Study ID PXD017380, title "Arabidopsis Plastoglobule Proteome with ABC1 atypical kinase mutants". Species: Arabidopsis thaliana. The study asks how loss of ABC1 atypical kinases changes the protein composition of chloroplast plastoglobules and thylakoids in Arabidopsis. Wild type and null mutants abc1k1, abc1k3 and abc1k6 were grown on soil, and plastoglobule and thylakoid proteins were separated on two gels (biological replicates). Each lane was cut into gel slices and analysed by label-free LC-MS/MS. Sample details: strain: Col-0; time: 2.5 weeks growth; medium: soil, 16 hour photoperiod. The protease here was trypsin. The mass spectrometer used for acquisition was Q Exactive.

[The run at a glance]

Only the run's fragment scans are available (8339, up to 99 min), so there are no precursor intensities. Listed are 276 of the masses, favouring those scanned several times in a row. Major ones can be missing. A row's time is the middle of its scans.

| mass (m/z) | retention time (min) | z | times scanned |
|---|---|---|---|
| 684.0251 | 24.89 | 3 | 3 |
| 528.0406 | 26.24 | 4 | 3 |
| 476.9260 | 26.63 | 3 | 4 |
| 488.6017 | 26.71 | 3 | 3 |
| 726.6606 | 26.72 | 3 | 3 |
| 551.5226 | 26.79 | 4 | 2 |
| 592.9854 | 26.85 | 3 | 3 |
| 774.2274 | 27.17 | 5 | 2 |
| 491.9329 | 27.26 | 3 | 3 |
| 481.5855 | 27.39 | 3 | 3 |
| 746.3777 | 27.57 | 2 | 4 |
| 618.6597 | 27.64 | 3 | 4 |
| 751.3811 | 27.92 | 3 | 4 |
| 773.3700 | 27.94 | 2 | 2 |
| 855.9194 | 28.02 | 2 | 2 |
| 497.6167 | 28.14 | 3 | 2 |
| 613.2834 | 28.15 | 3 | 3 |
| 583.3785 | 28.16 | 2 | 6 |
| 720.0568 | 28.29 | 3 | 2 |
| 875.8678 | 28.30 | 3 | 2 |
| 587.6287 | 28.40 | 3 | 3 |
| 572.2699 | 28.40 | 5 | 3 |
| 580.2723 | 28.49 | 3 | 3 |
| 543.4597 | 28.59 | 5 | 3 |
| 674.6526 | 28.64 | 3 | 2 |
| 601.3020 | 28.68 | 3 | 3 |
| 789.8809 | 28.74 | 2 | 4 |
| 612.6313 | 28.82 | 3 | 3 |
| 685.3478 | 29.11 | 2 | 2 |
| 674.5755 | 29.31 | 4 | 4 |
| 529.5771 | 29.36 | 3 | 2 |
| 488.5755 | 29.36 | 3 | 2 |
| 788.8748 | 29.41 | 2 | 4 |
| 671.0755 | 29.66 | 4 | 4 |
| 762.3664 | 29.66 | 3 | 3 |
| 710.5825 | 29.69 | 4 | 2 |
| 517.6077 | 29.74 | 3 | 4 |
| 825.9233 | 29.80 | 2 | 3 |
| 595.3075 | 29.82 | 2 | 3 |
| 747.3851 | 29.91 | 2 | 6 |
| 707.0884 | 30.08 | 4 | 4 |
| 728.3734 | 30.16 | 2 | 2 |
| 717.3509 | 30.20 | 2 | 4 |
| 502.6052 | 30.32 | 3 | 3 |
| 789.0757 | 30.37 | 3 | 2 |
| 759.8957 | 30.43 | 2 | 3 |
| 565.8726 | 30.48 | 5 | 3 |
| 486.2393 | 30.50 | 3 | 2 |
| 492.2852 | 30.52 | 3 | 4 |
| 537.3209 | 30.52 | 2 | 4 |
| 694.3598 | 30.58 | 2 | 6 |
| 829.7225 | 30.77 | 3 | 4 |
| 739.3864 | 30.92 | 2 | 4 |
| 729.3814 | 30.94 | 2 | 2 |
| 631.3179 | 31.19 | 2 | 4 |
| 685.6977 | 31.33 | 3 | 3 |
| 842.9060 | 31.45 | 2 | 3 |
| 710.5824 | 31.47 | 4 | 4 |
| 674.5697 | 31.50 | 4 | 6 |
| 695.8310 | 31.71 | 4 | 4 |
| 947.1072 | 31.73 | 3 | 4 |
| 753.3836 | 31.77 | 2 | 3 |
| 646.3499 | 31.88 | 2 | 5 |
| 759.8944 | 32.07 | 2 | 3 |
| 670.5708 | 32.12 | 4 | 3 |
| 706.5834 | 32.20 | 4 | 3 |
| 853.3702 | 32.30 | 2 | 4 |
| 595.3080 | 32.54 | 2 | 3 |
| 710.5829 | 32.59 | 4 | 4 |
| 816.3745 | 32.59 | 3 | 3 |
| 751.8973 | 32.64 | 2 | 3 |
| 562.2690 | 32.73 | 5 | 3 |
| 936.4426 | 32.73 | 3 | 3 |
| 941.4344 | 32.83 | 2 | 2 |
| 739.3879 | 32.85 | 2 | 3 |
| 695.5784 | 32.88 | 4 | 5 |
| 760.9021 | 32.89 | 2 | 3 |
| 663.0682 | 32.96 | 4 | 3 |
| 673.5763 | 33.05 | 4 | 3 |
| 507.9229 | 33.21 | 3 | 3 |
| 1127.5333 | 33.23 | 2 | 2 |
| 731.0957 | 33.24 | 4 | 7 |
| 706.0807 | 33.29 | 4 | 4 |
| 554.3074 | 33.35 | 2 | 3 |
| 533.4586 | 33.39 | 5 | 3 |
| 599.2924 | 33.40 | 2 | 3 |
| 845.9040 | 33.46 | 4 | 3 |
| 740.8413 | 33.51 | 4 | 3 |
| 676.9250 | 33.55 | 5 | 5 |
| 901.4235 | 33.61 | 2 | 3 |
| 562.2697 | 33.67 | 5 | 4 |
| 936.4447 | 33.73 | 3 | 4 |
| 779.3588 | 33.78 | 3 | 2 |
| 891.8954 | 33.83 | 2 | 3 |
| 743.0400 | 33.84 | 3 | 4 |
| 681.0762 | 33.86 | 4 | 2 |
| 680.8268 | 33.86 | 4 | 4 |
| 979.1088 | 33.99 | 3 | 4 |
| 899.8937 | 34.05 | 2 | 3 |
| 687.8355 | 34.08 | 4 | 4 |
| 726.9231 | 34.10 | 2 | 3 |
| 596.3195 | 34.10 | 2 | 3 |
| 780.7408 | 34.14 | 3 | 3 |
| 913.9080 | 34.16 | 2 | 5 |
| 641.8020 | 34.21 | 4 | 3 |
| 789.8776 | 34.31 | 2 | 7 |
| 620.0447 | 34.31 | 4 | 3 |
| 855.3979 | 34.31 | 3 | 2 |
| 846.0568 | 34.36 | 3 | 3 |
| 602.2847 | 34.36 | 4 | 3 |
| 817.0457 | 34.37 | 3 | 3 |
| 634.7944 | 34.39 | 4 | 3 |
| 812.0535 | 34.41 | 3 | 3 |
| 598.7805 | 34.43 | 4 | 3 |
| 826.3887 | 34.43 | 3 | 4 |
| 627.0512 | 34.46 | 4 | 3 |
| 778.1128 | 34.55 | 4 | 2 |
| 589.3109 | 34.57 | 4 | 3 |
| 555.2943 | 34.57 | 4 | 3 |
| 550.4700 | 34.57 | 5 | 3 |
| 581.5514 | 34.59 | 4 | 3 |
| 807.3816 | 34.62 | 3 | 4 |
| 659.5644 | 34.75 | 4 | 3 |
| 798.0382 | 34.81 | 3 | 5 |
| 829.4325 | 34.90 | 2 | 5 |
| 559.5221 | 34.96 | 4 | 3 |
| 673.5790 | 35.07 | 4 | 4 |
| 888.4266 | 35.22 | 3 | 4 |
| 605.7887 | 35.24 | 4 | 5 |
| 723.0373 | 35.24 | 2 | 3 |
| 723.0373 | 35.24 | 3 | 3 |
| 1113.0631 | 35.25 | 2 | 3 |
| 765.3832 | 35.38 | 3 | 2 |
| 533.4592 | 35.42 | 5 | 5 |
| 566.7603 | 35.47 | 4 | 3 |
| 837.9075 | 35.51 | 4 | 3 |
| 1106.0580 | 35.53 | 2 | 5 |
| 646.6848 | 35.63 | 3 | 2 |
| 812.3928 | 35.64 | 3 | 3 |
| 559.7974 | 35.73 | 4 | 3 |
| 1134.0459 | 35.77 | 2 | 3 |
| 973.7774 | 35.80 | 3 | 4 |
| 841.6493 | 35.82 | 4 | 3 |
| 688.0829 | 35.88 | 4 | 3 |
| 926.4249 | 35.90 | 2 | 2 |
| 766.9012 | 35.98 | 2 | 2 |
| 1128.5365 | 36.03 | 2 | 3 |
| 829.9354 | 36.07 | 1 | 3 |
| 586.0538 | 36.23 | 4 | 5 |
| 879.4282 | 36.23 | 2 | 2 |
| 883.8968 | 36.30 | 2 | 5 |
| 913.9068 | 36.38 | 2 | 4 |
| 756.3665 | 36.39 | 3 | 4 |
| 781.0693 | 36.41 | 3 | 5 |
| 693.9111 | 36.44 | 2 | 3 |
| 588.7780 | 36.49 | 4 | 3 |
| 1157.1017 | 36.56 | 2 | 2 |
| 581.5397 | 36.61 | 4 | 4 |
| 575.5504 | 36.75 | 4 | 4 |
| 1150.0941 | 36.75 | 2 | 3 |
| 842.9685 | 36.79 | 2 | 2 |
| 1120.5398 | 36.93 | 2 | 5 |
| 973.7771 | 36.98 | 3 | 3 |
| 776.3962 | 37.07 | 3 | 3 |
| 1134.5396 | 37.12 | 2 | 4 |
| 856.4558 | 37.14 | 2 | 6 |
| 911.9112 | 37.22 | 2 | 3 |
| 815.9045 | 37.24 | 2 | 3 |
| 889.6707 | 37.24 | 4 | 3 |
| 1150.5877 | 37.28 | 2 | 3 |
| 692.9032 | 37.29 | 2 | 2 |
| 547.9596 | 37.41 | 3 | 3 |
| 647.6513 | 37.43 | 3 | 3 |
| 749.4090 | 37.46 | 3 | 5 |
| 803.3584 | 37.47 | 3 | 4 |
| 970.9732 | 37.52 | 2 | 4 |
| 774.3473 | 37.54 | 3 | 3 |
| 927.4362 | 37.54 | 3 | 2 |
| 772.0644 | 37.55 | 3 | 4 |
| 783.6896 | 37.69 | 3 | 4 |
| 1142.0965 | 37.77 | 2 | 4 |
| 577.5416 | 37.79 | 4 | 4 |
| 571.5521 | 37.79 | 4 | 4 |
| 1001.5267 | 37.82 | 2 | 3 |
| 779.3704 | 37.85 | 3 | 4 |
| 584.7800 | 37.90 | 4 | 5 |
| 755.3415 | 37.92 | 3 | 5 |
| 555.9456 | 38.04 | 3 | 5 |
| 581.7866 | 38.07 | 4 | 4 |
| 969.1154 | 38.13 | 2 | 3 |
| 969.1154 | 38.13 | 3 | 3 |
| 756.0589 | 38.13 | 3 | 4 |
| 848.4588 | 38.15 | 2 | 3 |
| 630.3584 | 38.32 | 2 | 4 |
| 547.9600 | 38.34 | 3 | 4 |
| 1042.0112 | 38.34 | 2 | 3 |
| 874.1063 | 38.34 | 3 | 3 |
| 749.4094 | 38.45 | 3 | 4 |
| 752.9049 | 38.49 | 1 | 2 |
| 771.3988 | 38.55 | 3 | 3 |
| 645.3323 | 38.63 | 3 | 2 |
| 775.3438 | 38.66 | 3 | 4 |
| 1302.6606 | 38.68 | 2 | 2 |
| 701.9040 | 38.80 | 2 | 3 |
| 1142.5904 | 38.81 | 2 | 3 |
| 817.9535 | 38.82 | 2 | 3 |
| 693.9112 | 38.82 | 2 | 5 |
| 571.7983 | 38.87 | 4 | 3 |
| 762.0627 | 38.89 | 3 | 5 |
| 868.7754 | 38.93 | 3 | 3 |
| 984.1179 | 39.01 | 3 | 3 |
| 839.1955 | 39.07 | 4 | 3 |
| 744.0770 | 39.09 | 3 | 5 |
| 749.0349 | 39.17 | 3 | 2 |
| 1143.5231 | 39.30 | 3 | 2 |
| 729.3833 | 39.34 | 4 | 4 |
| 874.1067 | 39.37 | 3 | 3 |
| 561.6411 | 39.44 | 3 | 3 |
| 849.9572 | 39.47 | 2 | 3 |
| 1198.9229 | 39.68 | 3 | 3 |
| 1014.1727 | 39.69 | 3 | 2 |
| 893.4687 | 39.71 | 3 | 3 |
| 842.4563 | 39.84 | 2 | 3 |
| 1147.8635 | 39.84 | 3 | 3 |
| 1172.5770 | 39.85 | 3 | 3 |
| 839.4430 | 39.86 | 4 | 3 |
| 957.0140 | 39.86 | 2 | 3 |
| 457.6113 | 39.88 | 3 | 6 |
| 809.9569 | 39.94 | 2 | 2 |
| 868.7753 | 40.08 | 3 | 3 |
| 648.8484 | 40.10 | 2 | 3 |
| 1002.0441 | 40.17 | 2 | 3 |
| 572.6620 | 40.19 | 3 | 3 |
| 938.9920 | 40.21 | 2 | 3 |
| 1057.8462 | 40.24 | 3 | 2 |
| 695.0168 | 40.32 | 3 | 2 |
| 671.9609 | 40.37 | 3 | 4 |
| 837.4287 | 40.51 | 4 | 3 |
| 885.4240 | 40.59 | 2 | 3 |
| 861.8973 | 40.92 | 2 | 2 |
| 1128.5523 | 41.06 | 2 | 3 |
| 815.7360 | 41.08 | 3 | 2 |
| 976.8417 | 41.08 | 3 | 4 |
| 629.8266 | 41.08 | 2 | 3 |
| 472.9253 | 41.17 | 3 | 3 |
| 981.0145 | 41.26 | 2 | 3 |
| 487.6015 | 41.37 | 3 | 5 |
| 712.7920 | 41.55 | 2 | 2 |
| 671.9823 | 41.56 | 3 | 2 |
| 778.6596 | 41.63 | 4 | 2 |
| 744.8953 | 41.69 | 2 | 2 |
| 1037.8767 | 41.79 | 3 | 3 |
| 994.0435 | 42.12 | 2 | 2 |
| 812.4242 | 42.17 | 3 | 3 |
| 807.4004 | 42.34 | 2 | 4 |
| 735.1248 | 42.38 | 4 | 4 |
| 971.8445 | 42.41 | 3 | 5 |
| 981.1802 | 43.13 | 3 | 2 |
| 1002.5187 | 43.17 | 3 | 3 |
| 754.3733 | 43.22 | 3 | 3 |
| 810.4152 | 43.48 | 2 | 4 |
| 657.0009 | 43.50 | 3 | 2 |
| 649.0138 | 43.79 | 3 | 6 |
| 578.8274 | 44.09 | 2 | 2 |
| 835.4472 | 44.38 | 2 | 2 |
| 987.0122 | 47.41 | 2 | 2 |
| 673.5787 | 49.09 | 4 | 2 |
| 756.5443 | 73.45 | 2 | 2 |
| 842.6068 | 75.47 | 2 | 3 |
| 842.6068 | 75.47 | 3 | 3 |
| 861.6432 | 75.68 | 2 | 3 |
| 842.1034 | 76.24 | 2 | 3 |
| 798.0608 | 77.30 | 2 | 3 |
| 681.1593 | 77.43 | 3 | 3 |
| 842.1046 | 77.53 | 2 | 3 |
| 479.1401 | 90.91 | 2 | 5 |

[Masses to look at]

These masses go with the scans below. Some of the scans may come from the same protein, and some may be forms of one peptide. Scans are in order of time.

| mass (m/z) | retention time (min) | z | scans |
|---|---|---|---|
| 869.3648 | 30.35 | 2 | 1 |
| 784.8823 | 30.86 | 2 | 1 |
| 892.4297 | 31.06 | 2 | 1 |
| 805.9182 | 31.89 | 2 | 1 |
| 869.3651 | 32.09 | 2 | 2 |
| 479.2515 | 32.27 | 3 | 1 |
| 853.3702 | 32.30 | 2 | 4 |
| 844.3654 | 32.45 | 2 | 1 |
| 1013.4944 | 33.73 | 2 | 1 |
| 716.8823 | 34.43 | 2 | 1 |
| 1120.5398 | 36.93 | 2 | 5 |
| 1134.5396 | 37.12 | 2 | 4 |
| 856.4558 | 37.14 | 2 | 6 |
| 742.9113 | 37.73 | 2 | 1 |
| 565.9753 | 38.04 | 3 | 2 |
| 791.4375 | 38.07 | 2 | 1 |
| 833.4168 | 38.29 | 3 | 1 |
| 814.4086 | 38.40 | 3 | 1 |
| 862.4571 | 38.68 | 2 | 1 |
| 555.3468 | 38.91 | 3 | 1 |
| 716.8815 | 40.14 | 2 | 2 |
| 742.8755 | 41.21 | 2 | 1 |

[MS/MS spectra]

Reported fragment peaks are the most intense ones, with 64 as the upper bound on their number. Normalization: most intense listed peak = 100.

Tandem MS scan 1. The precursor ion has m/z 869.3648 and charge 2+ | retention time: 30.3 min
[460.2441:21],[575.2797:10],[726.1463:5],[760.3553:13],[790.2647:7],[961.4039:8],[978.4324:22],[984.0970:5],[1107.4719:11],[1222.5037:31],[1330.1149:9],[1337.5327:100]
Matched peaks: 460.2441 = y4; 575.2797 = y5 +D; 760.3553 = y7 +GQ; 978.4324 = y8 +W[Dioxidation]; 1107.4719 = y9 +E; 1222.5037 = y10 +D; 1337.5327 = y11 +D; 961.4039 = y8-NH3
Ranking:
- ATDIDDEW[Dioxidation]GQDGVER (probable)
Protein: Probable plastid-lipid-associated protein 1, chloroplastic (PAP1, O81439)

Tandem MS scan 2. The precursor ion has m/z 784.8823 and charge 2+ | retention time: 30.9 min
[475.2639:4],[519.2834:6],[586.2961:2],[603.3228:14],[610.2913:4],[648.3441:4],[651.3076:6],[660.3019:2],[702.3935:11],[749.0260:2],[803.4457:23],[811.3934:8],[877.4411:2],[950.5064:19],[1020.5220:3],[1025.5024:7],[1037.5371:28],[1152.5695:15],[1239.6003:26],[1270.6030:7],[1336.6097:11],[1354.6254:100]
Matched peaks: 475.2639 = y4; 603.3228 = y5 +Q; 702.3935 = y6 +V; 803.4457 = y7 +T; 950.5064 = y8 +F; 1037.5371 = y9 +S; 1152.5695 = y10 +D; 1239.6003 = y11 +S; 1354.6254 = y12 +D; 586.2961 = y5-NH3; 1020.5220 = y9-NH3; 1336.6097 = y12-H2O
Ranking:
- TIDSDSFTVQNSVR (secure)
Protein: Probable plastid-lipid-associated protein 1, chloroplastic (PAP1, O81439)

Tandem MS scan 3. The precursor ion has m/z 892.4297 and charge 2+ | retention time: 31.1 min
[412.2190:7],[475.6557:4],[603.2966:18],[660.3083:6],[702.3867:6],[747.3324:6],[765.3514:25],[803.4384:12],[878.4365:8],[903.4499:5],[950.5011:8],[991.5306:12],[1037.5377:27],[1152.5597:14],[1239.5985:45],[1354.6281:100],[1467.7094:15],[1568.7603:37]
Against scan 2, this peptide measures about 215.09 Da heavier. The peaks in common include that scan's y6, y7, y8, y9, y10, y11 and y12.
Matched peaks: 702.3867 = y6; 803.4384 = y7 +T; 950.5011 = y8 +F; 1037.5377 = y9 +S; 1152.5597 = y10 +D; 1239.5985 = y11 +S; 1354.6281 = y12 +D; 1467.7094 = y13 +I; 1568.7603 = y14 +T; 412.2190 = b4-H2O
Ranking:
- SQTIDSDSFTVQNSVR (secure)
Protein: Probable plastid-lipid-associated protein 1, chloroplastic (PAP1, O81439)

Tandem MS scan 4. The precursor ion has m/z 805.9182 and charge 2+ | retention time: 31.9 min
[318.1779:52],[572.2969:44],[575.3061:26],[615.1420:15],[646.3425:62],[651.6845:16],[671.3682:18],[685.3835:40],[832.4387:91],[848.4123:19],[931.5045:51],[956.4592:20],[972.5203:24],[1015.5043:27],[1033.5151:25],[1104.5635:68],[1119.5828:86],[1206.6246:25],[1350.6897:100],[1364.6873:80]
Matched peaks: 575.3061 = y5; 646.3425 = y6 +A; 832.4387 = y8 +SV; 931.5045 = y9 +V; 1119.5828 = y11 +ST; 1206.6246 = y12 +S; 1364.6873 = y14 +AS; 318.1779 = b3 +VFA; 1350.6897 = b14; 848.4123 = b9-H2O
Ranking:
- VFASSSTVSVADKAIE (secure)
Protein: Probable plastid-lipid-associated protein 1, chloroplastic (PAP1, O81439)

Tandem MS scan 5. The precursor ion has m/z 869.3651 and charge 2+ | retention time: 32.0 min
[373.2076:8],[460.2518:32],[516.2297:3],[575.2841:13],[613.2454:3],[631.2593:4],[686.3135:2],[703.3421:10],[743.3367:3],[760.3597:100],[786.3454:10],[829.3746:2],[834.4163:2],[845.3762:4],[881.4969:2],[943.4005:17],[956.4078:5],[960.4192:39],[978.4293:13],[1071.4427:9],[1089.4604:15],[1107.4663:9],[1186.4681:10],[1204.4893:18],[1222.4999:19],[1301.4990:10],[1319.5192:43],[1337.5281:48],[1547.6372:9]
Same precursor as scan 1, but 2 min later. Shared peaks include scan 1's y4, y5, y7, y8, y9, y10 and y11.
Matched peaks: 460.2518 = y4; 575.2841 = y5 +D; 703.3421 = y6 +Q; 760.3597 = y7 +G; 978.4293 = y8 +W[Dioxidation]; 1107.4663 = y9 +E; 1222.4999 = y10 +D; 1337.5281 = y11 +D; 516.2297 = b5; 631.2593 = b6 +D; 686.3135 = y6-NH3; 743.3367 = y7-NH3; 960.4192 = y8-H2O; 1089.4604 = y9-H2O; 1204.4893 = y10-H2O; 1319.5192 = y11-H2O; 1547.6372 = y13-H2O; 613.2454 = b6-H2O
Ranking:
- ATDIDDEW[Dioxidation]GQDGVER (probable)
Protein: Probable plastid-lipid-associated protein 1, chloroplastic (PAP1, O81439)

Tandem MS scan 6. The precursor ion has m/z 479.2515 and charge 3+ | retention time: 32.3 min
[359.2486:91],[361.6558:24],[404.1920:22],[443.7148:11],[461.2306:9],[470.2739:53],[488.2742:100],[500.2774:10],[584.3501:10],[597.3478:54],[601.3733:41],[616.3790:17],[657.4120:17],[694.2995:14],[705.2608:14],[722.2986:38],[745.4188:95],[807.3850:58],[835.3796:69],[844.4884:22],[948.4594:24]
Matched peaks: 488.2742 = y4; 601.3733 = y5 +L; 722.2986 = b6; 361.6558 = b6++; 835.3796 = b7 +L; 948.4594 = b8 +L; 470.2739 = y4-H2O; 584.3501 = y5-NH3; 705.2608 = b6-NH3; 694.2995 = a6; 807.3850 = a7
Ranking:
- KVEDPELLEAIR and an aluminium ion in place of three protons (+23.958 Da), position not fixed by the fragments (uncertain)
Protein: ACT domain-containing protein ACR11 (ACR11, Q9FZ47), if the peptide is right

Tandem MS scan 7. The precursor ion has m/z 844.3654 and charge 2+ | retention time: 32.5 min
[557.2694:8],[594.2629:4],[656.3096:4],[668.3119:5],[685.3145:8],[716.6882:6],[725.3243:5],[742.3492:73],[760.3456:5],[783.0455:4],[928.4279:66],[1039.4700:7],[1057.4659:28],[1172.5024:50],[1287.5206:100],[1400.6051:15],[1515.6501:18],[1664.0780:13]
Compared with scan 1, this peptide measures about 50.00 Da lighter. Moved by the same mass: that scan's y8 to 928.4279, y9 to 1057.4659, y10 to 1172.5024, y11 to 1287.5206.
Matched peaks: 557.2694 = y5; 685.3145 = y6 +Q; 742.3492 = y7 +G; 928.4279 = y8 +W; 1057.4659 = y9 +E; 1172.5024 = y10 +D; 1287.5206 = y11 +D; 1400.6051 = y12 +I; 1515.6501 = y13 +D; 668.3119 = y6-NH3; 725.3243 = y7-NH3; 1039.4700 = y9-H2O
Ranking:
- ATDIDDEWGQD[Dehydrated]GVER (favoured)
- ATDIDDEWGQDGVE[Dehydrated]R (outside chance)
Too few site-determining ions to place the modification firmly.
Protein: Probable plastid-lipid-associated protein 1, chloroplastic (PAP1, O81439)

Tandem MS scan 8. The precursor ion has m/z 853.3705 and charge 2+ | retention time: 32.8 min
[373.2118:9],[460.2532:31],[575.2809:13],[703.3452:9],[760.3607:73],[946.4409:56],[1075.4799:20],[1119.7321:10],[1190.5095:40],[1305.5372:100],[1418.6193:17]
Relative to scan 1, the neutral mass is about 31.99 Da lighter. Recurring here: that scan's y4, y5 and y7. Shifted by that mass: that scan's y8 to 946.4409, y9 to 1075.4799, y10 to 1190.5095, y11 to 1305.5372.
Matched peaks: 460.2532 = y4; 575.2809 = y5 +D; 703.3452 = y6 +Q; 760.3607 = y7 +G; 946.4409 = y8 +W; 1075.4799 = y9 +E; 1190.5095 = y10 +D; 1305.5372 = y11 +D; 1418.6193 = y12 +I
Ranking:
- ATDIDDEWGQDGVER (secure)
Protein: Probable plastid-lipid-associated protein 1, chloroplastic (PAP1, O81439)

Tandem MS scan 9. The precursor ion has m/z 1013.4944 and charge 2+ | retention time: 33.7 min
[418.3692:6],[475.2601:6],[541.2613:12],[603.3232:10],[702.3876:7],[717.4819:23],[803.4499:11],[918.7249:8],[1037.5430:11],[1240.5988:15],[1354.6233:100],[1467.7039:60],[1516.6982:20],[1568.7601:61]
Relative to scan 3, this peptide measures about 242.13 Da heavier. Shared peaks include that scan's y6, y7, y9, y12, y13 and y14.
Matched peaks: 475.2601 = y4; 603.3232 = y5 +Q; 702.3876 = y6 +V; 803.4499 = y7 +T; 1037.5430 = y9 +SF; 1354.6233 = y12 +DSD; 1467.7039 = y13 +I; 1568.7601 = y14 +T; 541.2613 = b5-H2O
Ranking:
- EISQTIDSDSFTVQNSVR (probable)
Protein: Probable plastid-lipid-associated protein 1, chloroplastic (PAP1, O81439)

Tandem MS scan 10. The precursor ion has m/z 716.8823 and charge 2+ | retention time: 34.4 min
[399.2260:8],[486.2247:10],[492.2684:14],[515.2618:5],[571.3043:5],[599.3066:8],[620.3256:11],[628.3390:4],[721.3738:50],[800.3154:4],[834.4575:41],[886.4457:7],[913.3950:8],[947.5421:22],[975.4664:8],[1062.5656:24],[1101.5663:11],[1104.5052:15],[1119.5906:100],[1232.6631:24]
Matched peaks: 620.3256 = y6; 721.3738 = y7 +T; 834.4575 = y8 +L; 947.5421 = y9 +I; 486.2247 = b4; 599.3066 = b5 +I
Ranking:
- DEQIILTGTSVEK (probable)
Protein: Uncharacterized protein (AXX17_At2g15630, A0A178W283)

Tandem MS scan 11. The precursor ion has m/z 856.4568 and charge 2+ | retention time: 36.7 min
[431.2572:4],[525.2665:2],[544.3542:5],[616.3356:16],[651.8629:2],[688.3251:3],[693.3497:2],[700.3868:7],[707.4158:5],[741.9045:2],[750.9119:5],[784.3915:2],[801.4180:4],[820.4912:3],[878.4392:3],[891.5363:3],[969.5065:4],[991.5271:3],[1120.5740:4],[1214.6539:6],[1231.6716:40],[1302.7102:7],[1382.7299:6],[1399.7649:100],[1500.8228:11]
Matched peaks: nothing assigned
Ranking: no peptide assigned

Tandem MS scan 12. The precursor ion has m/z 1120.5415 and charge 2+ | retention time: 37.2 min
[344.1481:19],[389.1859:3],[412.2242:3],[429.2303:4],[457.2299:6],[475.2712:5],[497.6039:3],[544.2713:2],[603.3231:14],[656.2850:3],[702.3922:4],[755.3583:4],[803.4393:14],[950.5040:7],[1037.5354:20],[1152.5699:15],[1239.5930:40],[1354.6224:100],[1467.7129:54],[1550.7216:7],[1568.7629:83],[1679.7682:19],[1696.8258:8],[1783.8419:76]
Against scan 9, this peptide measures about 214.09 Da heavier. Recurring here: that scan's y4, y5, y6, y7, y9, y12, y13 and y14.
Matched peaks: 475.2712 = y4; 603.3231 = y5 +Q; 702.3922 = y6 +V; 803.4393 = y7 +T; 950.5040 = y8 +F; 1037.5354 = y9 +S; 1152.5699 = y10 +D; 1239.5930 = y11 +S; 1354.6224 = y12 +D; 1467.7129 = y13 +I; 1568.7629 = y14 +T; 1696.8258 = y15 +Q; 1783.8419 = y16 +S; 344.1481 = b3 +VDE; 457.2299 = b4 +I; 544.2713 = b5 +S; 1550.7216 = y14-H2O; 1679.7682 = y15-NH3; 755.3583 = b7-H2O
Ranking:
- VDEISQTIDSDSFTVQNSVR (secure)
Protein: Probable plastid-lipid-associated protein 1, chloroplastic (PAP1, O81439)

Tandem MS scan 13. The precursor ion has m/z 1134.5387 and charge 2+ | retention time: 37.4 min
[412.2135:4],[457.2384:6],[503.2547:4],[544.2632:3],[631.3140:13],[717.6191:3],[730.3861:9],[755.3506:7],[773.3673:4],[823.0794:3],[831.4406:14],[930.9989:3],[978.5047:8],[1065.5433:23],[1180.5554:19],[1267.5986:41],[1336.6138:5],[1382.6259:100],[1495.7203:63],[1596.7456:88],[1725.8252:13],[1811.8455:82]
Relative to scan 12, this peptide measures about 27.99 Da heavier. The peaks in common include that scan's b4 and b5. Moved by the same mass: scan 12's y4 to 503.2547, y5 to 631.3140, y6 to 730.3861, y7 to 831.4406, y8 to 978.5047.
Matched peaks: 503.2547 = y4; 631.3140 = y5 +Q; 730.3861 = y6 +V; 831.4406 = y7 +T; 978.5047 = y8 +F; 1065.5433 = y9 +S; 1180.5554 = y10 +D; 1267.5986 = y11 +S; 1382.6259 = y12 +D; 1495.7203 = y13 +I; 1596.7456 = y14 +T; 1811.8455 = y16 +SQ; 457.2384 = b4; 544.2632 = b5 +S; 773.3673 = b7 +QT; 755.3506 = b7-H2O
Ranking:
- VDEISQTIDSDSFTVQNS[Formyl]VR (probable)
Protein: Probable plastid-lipid-associated protein 1, chloroplastic (PAP1, O81439)

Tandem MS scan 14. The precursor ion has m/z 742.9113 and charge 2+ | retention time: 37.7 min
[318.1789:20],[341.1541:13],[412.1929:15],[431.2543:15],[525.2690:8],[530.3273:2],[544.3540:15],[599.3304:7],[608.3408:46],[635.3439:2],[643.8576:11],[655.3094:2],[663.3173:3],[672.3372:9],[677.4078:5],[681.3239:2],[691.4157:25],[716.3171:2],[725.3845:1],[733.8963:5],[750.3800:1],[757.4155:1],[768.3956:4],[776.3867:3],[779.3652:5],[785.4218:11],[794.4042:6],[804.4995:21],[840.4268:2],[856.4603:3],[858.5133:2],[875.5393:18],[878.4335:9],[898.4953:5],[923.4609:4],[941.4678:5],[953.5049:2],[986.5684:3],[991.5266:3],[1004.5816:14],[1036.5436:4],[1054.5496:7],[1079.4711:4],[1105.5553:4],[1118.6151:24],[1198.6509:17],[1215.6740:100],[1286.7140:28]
Matched peaks: 318.1789 = y3 +NGK; 431.2543 = y4 +L; 544.3540 = y5 +L; 691.4157 = y6 +F; 804.4995 = y7 +L; 875.5393 = y8 +A; 1004.5816 = y9 +E; 1118.6151 = y10 +N; 1215.6740 = y11 +P; 608.3408 = y11++; 1286.7140 = y12 +A; 643.8576 = y12++; 681.3239 = b7; 794.4042 = b8 +L; 941.4678 = b9 +F; 1054.5496 = b10 +L; 858.5133 = y8-NH3; 986.5684 = y9-H2O; 1198.6509 = y11-NH3; 599.3304 = y11-H2O++; 635.3439 = y12-NH3++; 663.3173 = b7-H2O; 776.3867 = b8-H2O; 923.4609 = b9-H2O; 1036.5436 = b10-H2O; 733.8963 = prec-H2O++; 525.2690 = internal-PNEAL; 672.3372 = internal-PNEALF
Ranking:
- TPAPNEALFLLNGK (secure)
Protein: Probable plastid-lipid-associated protein 1, chloroplastic (PAP1, O81439)

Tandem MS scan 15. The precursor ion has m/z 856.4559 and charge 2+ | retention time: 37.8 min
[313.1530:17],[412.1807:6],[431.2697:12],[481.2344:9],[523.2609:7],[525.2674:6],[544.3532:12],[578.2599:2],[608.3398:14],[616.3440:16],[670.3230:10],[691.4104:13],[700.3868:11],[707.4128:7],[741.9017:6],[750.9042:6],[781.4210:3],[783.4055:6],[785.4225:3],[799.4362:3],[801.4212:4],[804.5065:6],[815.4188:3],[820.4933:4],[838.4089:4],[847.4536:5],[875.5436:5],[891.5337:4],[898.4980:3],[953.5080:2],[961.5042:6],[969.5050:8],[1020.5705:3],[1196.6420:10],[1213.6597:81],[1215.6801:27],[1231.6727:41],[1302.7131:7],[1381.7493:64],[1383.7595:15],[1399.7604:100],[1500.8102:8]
Matched peaks: 431.2697 = y4; 544.3532 = y5 +L; 691.4104 = y6 +F; 804.5065 = y7 +L; 875.5436 = y8 +A; 1231.6727 = y11 +P[Oxidation]NE; 616.3440 = y11++; 1302.7131 = y12 +A; 1399.7604 = y13 +P; 700.3868 = y13++; 1500.8102 = y14 +T; 750.9042 = y14++; 799.4362 = y15++ +P; 313.1530 = b3 +NPT; 481.2344 = b5 +PA; 1213.6597 = y11-H2O; 1381.7493 = y13-H2O; 741.9017 = y14-H2O++; 847.4536 = prec-H2O++
Ranking:
- NPTPAP[Oxidation]NEALFLLNGK (uncertain)
Protein: Probable plastid-lipid-associated protein 1, chloroplastic (PAP1, O81439), if the peptide is right

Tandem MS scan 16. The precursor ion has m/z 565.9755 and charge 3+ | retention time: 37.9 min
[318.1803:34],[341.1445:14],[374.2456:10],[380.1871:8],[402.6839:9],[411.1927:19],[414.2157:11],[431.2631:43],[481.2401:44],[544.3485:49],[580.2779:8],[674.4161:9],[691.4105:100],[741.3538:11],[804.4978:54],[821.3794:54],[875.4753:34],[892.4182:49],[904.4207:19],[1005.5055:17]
Compared with scan 14, the neutral mass is about 211.10 Da heavier. Shared peaks include scan 14's y3, y4, y5, y6 and y7. Shifted by that mass: that scan's b7 to 892.4182 (b9 here), b8 to 1005.5055 (b10 here).
Matched peaks: 318.1803 = y3 +NGK; 431.2631 = y4 +L; 544.3485 = y5 +L; 691.4105 = y6 +F; 804.4978 = y7 +L; 481.2401 = b5; 821.3794 = b8 +PNE; 892.4182 = b9 +A; 1005.5055 = b10 +L; 341.1445 = internal-PNE; 374.2456 = internal-LFL; 580.2779 = internal-PAPNEA
Ranking:
- NPTPAPNEALFLLNGK (probable)
Protein: Probable plastid-lipid-associated protein 1, chloroplastic (PAP1, O81439)

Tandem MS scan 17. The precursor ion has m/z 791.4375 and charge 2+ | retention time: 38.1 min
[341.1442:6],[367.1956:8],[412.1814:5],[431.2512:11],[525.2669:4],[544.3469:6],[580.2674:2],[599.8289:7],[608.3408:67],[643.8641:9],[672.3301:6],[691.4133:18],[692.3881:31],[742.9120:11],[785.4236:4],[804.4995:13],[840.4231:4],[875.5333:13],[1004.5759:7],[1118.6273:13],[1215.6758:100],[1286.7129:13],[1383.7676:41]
Compared with scan 14, this peptide measures about 97.05 Da heavier. Recurring here: scan 14's y7, y8, y9, y10, y11, y11++, y12 and y12++.
Matched peaks: 544.3469 = y5; 691.4133 = y6 +F; 804.4995 = y7 +L; 875.5333 = y8 +A; 1004.5759 = y9 +E; 1118.6273 = y10 +N; 1215.6758 = y11 +P; 608.3408 = y11++; 1286.7129 = y12 +A; 643.8641 = y12++; 1383.7676 = y13 +P; 692.3881 = y13++; 742.9120 = y14++ +T; 367.1956 = b4; 599.8289 = y11-NH3++; 341.1442 = internal-PNE; 412.1814 = internal-APNE; 525.2669 = internal-PNEAL
Ranking:
- PTPAPNEALFLLNGK (secure)
Protein: Probable plastid-lipid-associated protein 1, chloroplastic (PAP1, O81439)

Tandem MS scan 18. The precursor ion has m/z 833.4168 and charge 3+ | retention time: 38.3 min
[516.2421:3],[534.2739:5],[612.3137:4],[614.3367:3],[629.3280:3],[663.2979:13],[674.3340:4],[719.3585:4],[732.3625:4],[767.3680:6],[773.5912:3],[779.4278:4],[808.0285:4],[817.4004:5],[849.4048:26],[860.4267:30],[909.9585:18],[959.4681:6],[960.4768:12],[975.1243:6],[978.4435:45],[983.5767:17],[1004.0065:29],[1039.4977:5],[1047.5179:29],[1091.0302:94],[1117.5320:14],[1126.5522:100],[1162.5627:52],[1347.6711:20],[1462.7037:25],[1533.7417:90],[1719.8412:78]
Against scan 4, the neutral mass is about 887.41 Da heavier. Shifted by that mass: scan 4's y5 to 1462.7037 (y12 here), y6 to 1533.7417 (y13 here), y8 to 1719.8412 (y15 here).
Matched peaks: 663.2979 = y5; 849.4048 = y7 +SV; 978.4435 = y8 +E; 1162.5627 = y10 +AI; 1347.6711 = y11 +K[Carbamidomethyl]; 674.3340 = y11++; 1462.7037 = y12 +D; 1533.7417 = y13 +A; 767.3680 = y13++; 1719.8412 = y15 +SV; 860.4267 = y15++; 909.9585 = y16++ +V; 960.4768 = y17++ +T; 1004.0065 = y18++ +S; 1091.0302 = y20++ +SS; 1126.5522 = y21++ +A; 1047.5179 = b20++; 516.2421 = y4-H2O; 1117.5320 = y21-H2O++
Ranking:
- VFASSSTVSVADK[Carbamidomethyl]AIESVEETER (favoured)
Protein: Probable plastid-lipid-associated protein 1, chloroplastic (PAP1, O81439), if the peptide is right

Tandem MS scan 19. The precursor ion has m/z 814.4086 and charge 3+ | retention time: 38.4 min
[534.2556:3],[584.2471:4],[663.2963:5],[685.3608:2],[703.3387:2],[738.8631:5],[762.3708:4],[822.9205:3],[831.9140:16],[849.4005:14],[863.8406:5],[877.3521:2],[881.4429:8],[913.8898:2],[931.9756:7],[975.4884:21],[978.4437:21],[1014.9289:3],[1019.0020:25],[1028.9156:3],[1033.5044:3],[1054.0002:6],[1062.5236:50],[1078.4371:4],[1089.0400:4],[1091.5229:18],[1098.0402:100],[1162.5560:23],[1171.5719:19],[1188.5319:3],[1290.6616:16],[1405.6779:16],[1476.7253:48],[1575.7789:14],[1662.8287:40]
Against scan 4, the neutral mass is about 830.38 Da heavier. Moved by the same mass: that scan's y5 to 1405.6779 (y12 here), y6 to 1476.7253 (y13 here), y8 to 1662.8287 (y15 here).
Matched peaks: 534.2556 = y4; 663.2963 = y5 +E; 762.3708 = y6 +V; 849.4005 = y7 +S; 978.4437 = y8 +E; 1091.5229 = y9 +I; 1162.5560 = y10 +A; 1290.6616 = y11 +K; 1405.6779 = y12 +D; 703.3387 = y12++; 1476.7253 = y13 +A; 738.8631 = y13++; 1575.7789 = y14 +V; 1662.8287 = y15 +S; 831.9140 = y15++; 881.4429 = y16++ +V; 931.9756 = y17++ +T; 975.4884 = y18++ +S; 1062.5236 = y20++ +SS; 1098.0402 = y21++ +A; 1171.5719 = y22++ +F; 1019.0020 = b20++; 822.9205 = y15-H2O++; 1054.0002 = y20-NH3++; 1089.0400 = y21-H2O++
Ranking:
- VFASSSTVSVADKAIESVEETER (secure)
Protein: Probable plastid-lipid-associated protein 1, chloroplastic (PAP1, O81439)

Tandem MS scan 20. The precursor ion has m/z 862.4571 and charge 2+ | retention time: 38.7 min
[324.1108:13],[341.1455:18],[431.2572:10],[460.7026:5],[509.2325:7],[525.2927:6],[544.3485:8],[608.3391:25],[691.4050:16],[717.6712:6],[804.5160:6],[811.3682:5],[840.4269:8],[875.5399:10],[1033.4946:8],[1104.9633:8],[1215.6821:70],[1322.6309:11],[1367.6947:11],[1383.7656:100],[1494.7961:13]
Matched peaks: 431.2572 = y4; 544.3485 = y5 +L; 691.4050 = y6 +F; 875.5399 = y8 +AL; 1215.6821 = y11 +PNE; 608.3391 = y11++; 1383.7656 = y13 +PA; 341.1455 = b3 +[Formyl]-NPT; 509.2325 = b5 +PA; 1033.4946 = b10
Ranking:
- [Formyl]-NPTPAPNEALFLLNGK (outside chance)
- NPT[Formyl]PAPNEALFLLNGK (outside chance)
Too few site-determining ions to place the modification firmly.
Protein: Probable plastid-lipid-associated protein 1, chloroplastic (PAP1, O81439), if the peptide is right

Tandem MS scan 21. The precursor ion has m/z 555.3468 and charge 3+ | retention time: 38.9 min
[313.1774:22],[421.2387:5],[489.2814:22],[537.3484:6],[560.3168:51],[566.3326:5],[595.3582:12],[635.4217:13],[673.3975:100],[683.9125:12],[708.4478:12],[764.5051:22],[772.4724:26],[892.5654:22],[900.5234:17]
Matched peaks: 489.2814 = y4; 560.3168 = y5 +A; 673.3975 = y6 +L; 772.4724 = y7 +V; 900.5234 = y8 +Q; 683.9125 = y12++; 764.5051 = b7; 892.5654 = b8 +Q; 566.3326 = internal-PLQQV
Ranking:
- ALIKPLQQVLANSLR (probable)
Protein: ACT domain-containing protein ACR11 (ACR11, Q9FZ47)

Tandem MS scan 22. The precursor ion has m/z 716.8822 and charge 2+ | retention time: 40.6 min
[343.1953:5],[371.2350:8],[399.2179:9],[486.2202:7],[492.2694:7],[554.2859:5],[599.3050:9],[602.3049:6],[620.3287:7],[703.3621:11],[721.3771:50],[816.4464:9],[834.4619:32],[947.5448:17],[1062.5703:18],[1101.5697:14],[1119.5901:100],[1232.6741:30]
The same precursor as scan 10, but 6 min later. The peaks in common include that scan's b4, b5, y6, y7, y8 and y9.
Matched peaks: 620.3287 = y6; 721.3771 = y7 +T; 834.4619 = y8 +L; 947.5448 = y9 +I; 486.2202 = b4; 599.3050 = b5 +I; 703.3621 = y7-H2O; 816.4464 = y8-H2O
Ranking:
- DEQIILTGTSVEK (probable)
Protein: Uncharacterized protein (AXX17_At2g15630, A0A178W283)

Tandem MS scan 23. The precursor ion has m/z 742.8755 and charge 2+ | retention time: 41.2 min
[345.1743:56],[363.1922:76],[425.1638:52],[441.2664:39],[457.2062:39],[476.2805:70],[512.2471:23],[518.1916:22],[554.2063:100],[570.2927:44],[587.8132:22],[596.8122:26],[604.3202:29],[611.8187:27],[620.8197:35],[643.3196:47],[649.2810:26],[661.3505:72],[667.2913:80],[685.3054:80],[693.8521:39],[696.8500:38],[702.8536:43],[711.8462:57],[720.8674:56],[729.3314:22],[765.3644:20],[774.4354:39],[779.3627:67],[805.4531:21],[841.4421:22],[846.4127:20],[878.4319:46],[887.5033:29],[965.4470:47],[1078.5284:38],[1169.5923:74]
Matched peaks: 363.1922 = y3 +ESK; 476.2805 = y4 +L; 604.3202 = y5 +Q; 425.1638 = b4; 554.2063 = b5 +E; 667.2913 = b6 +L; 345.1743 = y3-H2O; 649.2810 = b6-H2O
Ranking:
- AEISELITQLESK with an aluminium ion in place of three protons (+23.958 Da) (unlocalised) (probable)
Protein: Probable plastid-lipid-associated protein 1, chloroplastic (PAP1, O81439)

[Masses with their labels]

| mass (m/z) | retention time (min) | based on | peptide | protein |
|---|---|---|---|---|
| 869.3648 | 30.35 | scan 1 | ATDIDDEW[Dioxidation]GQDGVER | PAP1 |
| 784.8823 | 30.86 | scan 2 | TIDSDSFTVQNSVR | PAP1 |
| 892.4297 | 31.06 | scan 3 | SQTIDSDSFTVQNSVR | PAP1 |
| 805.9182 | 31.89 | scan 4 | VFASSSTVSVADKAIE | PAP1 |
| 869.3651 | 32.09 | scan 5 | ATDIDDEW[Dioxidation]GQDGVER | PAP1 |
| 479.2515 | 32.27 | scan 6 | KVEDPELLEAIR, carrying an aluminium ion in place of three protons (+23.958 Da) at an undetermined site (only a guess) | ACR11, if the peptide is right |
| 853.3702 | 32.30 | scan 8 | ATDIDDEWGQDGVER | PAP1 |
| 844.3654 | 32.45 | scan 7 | ATDIDDEWGQD[Dehydrated]GVER (site uncertain) | PAP1 |
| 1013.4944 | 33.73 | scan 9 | EISQTIDSDSFTVQNSVR | PAP1 |
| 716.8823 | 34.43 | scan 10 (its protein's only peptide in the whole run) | DEQIILTGTSVEK | Uncharacterized protein (A0A178W283) (rests on one peptide) |
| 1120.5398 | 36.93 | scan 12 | VDEISQTIDSDSFTVQNSVR | PAP1 |
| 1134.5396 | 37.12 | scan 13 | VDEISQTIDSDSFTVQNS[Formyl]VR | PAP1 |
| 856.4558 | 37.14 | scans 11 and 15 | NPTPAP[Oxidation]NEALFLLNGK (only a guess) | PAP1, if the peptide is right |
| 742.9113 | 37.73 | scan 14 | TPAPNEALFLLNGK | PAP1 |
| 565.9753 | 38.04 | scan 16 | NPTPAPNEALFLLNGK | PAP1 |
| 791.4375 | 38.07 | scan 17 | PTPAPNEALFLLNGK | PAP1 |
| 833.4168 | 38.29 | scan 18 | VFASSSTVSVADK[Carbamidomethyl]AIESVEETER (uncertain) | PAP1, if the peptide is right |
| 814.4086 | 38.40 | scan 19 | VFASSSTVSVADKAIESVEETER | PAP1 |
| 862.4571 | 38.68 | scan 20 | [Formyl]-NPTPAPNEALFLLNGK (only a guess) | PAP1, if the peptide is right |
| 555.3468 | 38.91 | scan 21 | ALIKPLQQVLANSLR | ACR11 |
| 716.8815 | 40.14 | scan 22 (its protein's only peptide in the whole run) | DEQIILTGTSVEK | Uncharacterized protein (A0A178W283) (rests on one peptide) |
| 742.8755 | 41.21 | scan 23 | AEISELITQLESK and an aluminium ion in place of three protons (+23.958 Da), position not fixed by the fragments | PAP1 |

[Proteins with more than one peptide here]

- Scans 1, 2, 3, 4, 5, 7, 8, 9, 12, 13, 14, 16, 17, 19 and 23: 11 peptides of Probable plastid-lipid-associated protein 1, chloroplastic (PAP1, O81439). These scans cover residues 56-93, 117-145 and 170-189 of its 318 residues. Scans 15, 18 and 20 may belong here too.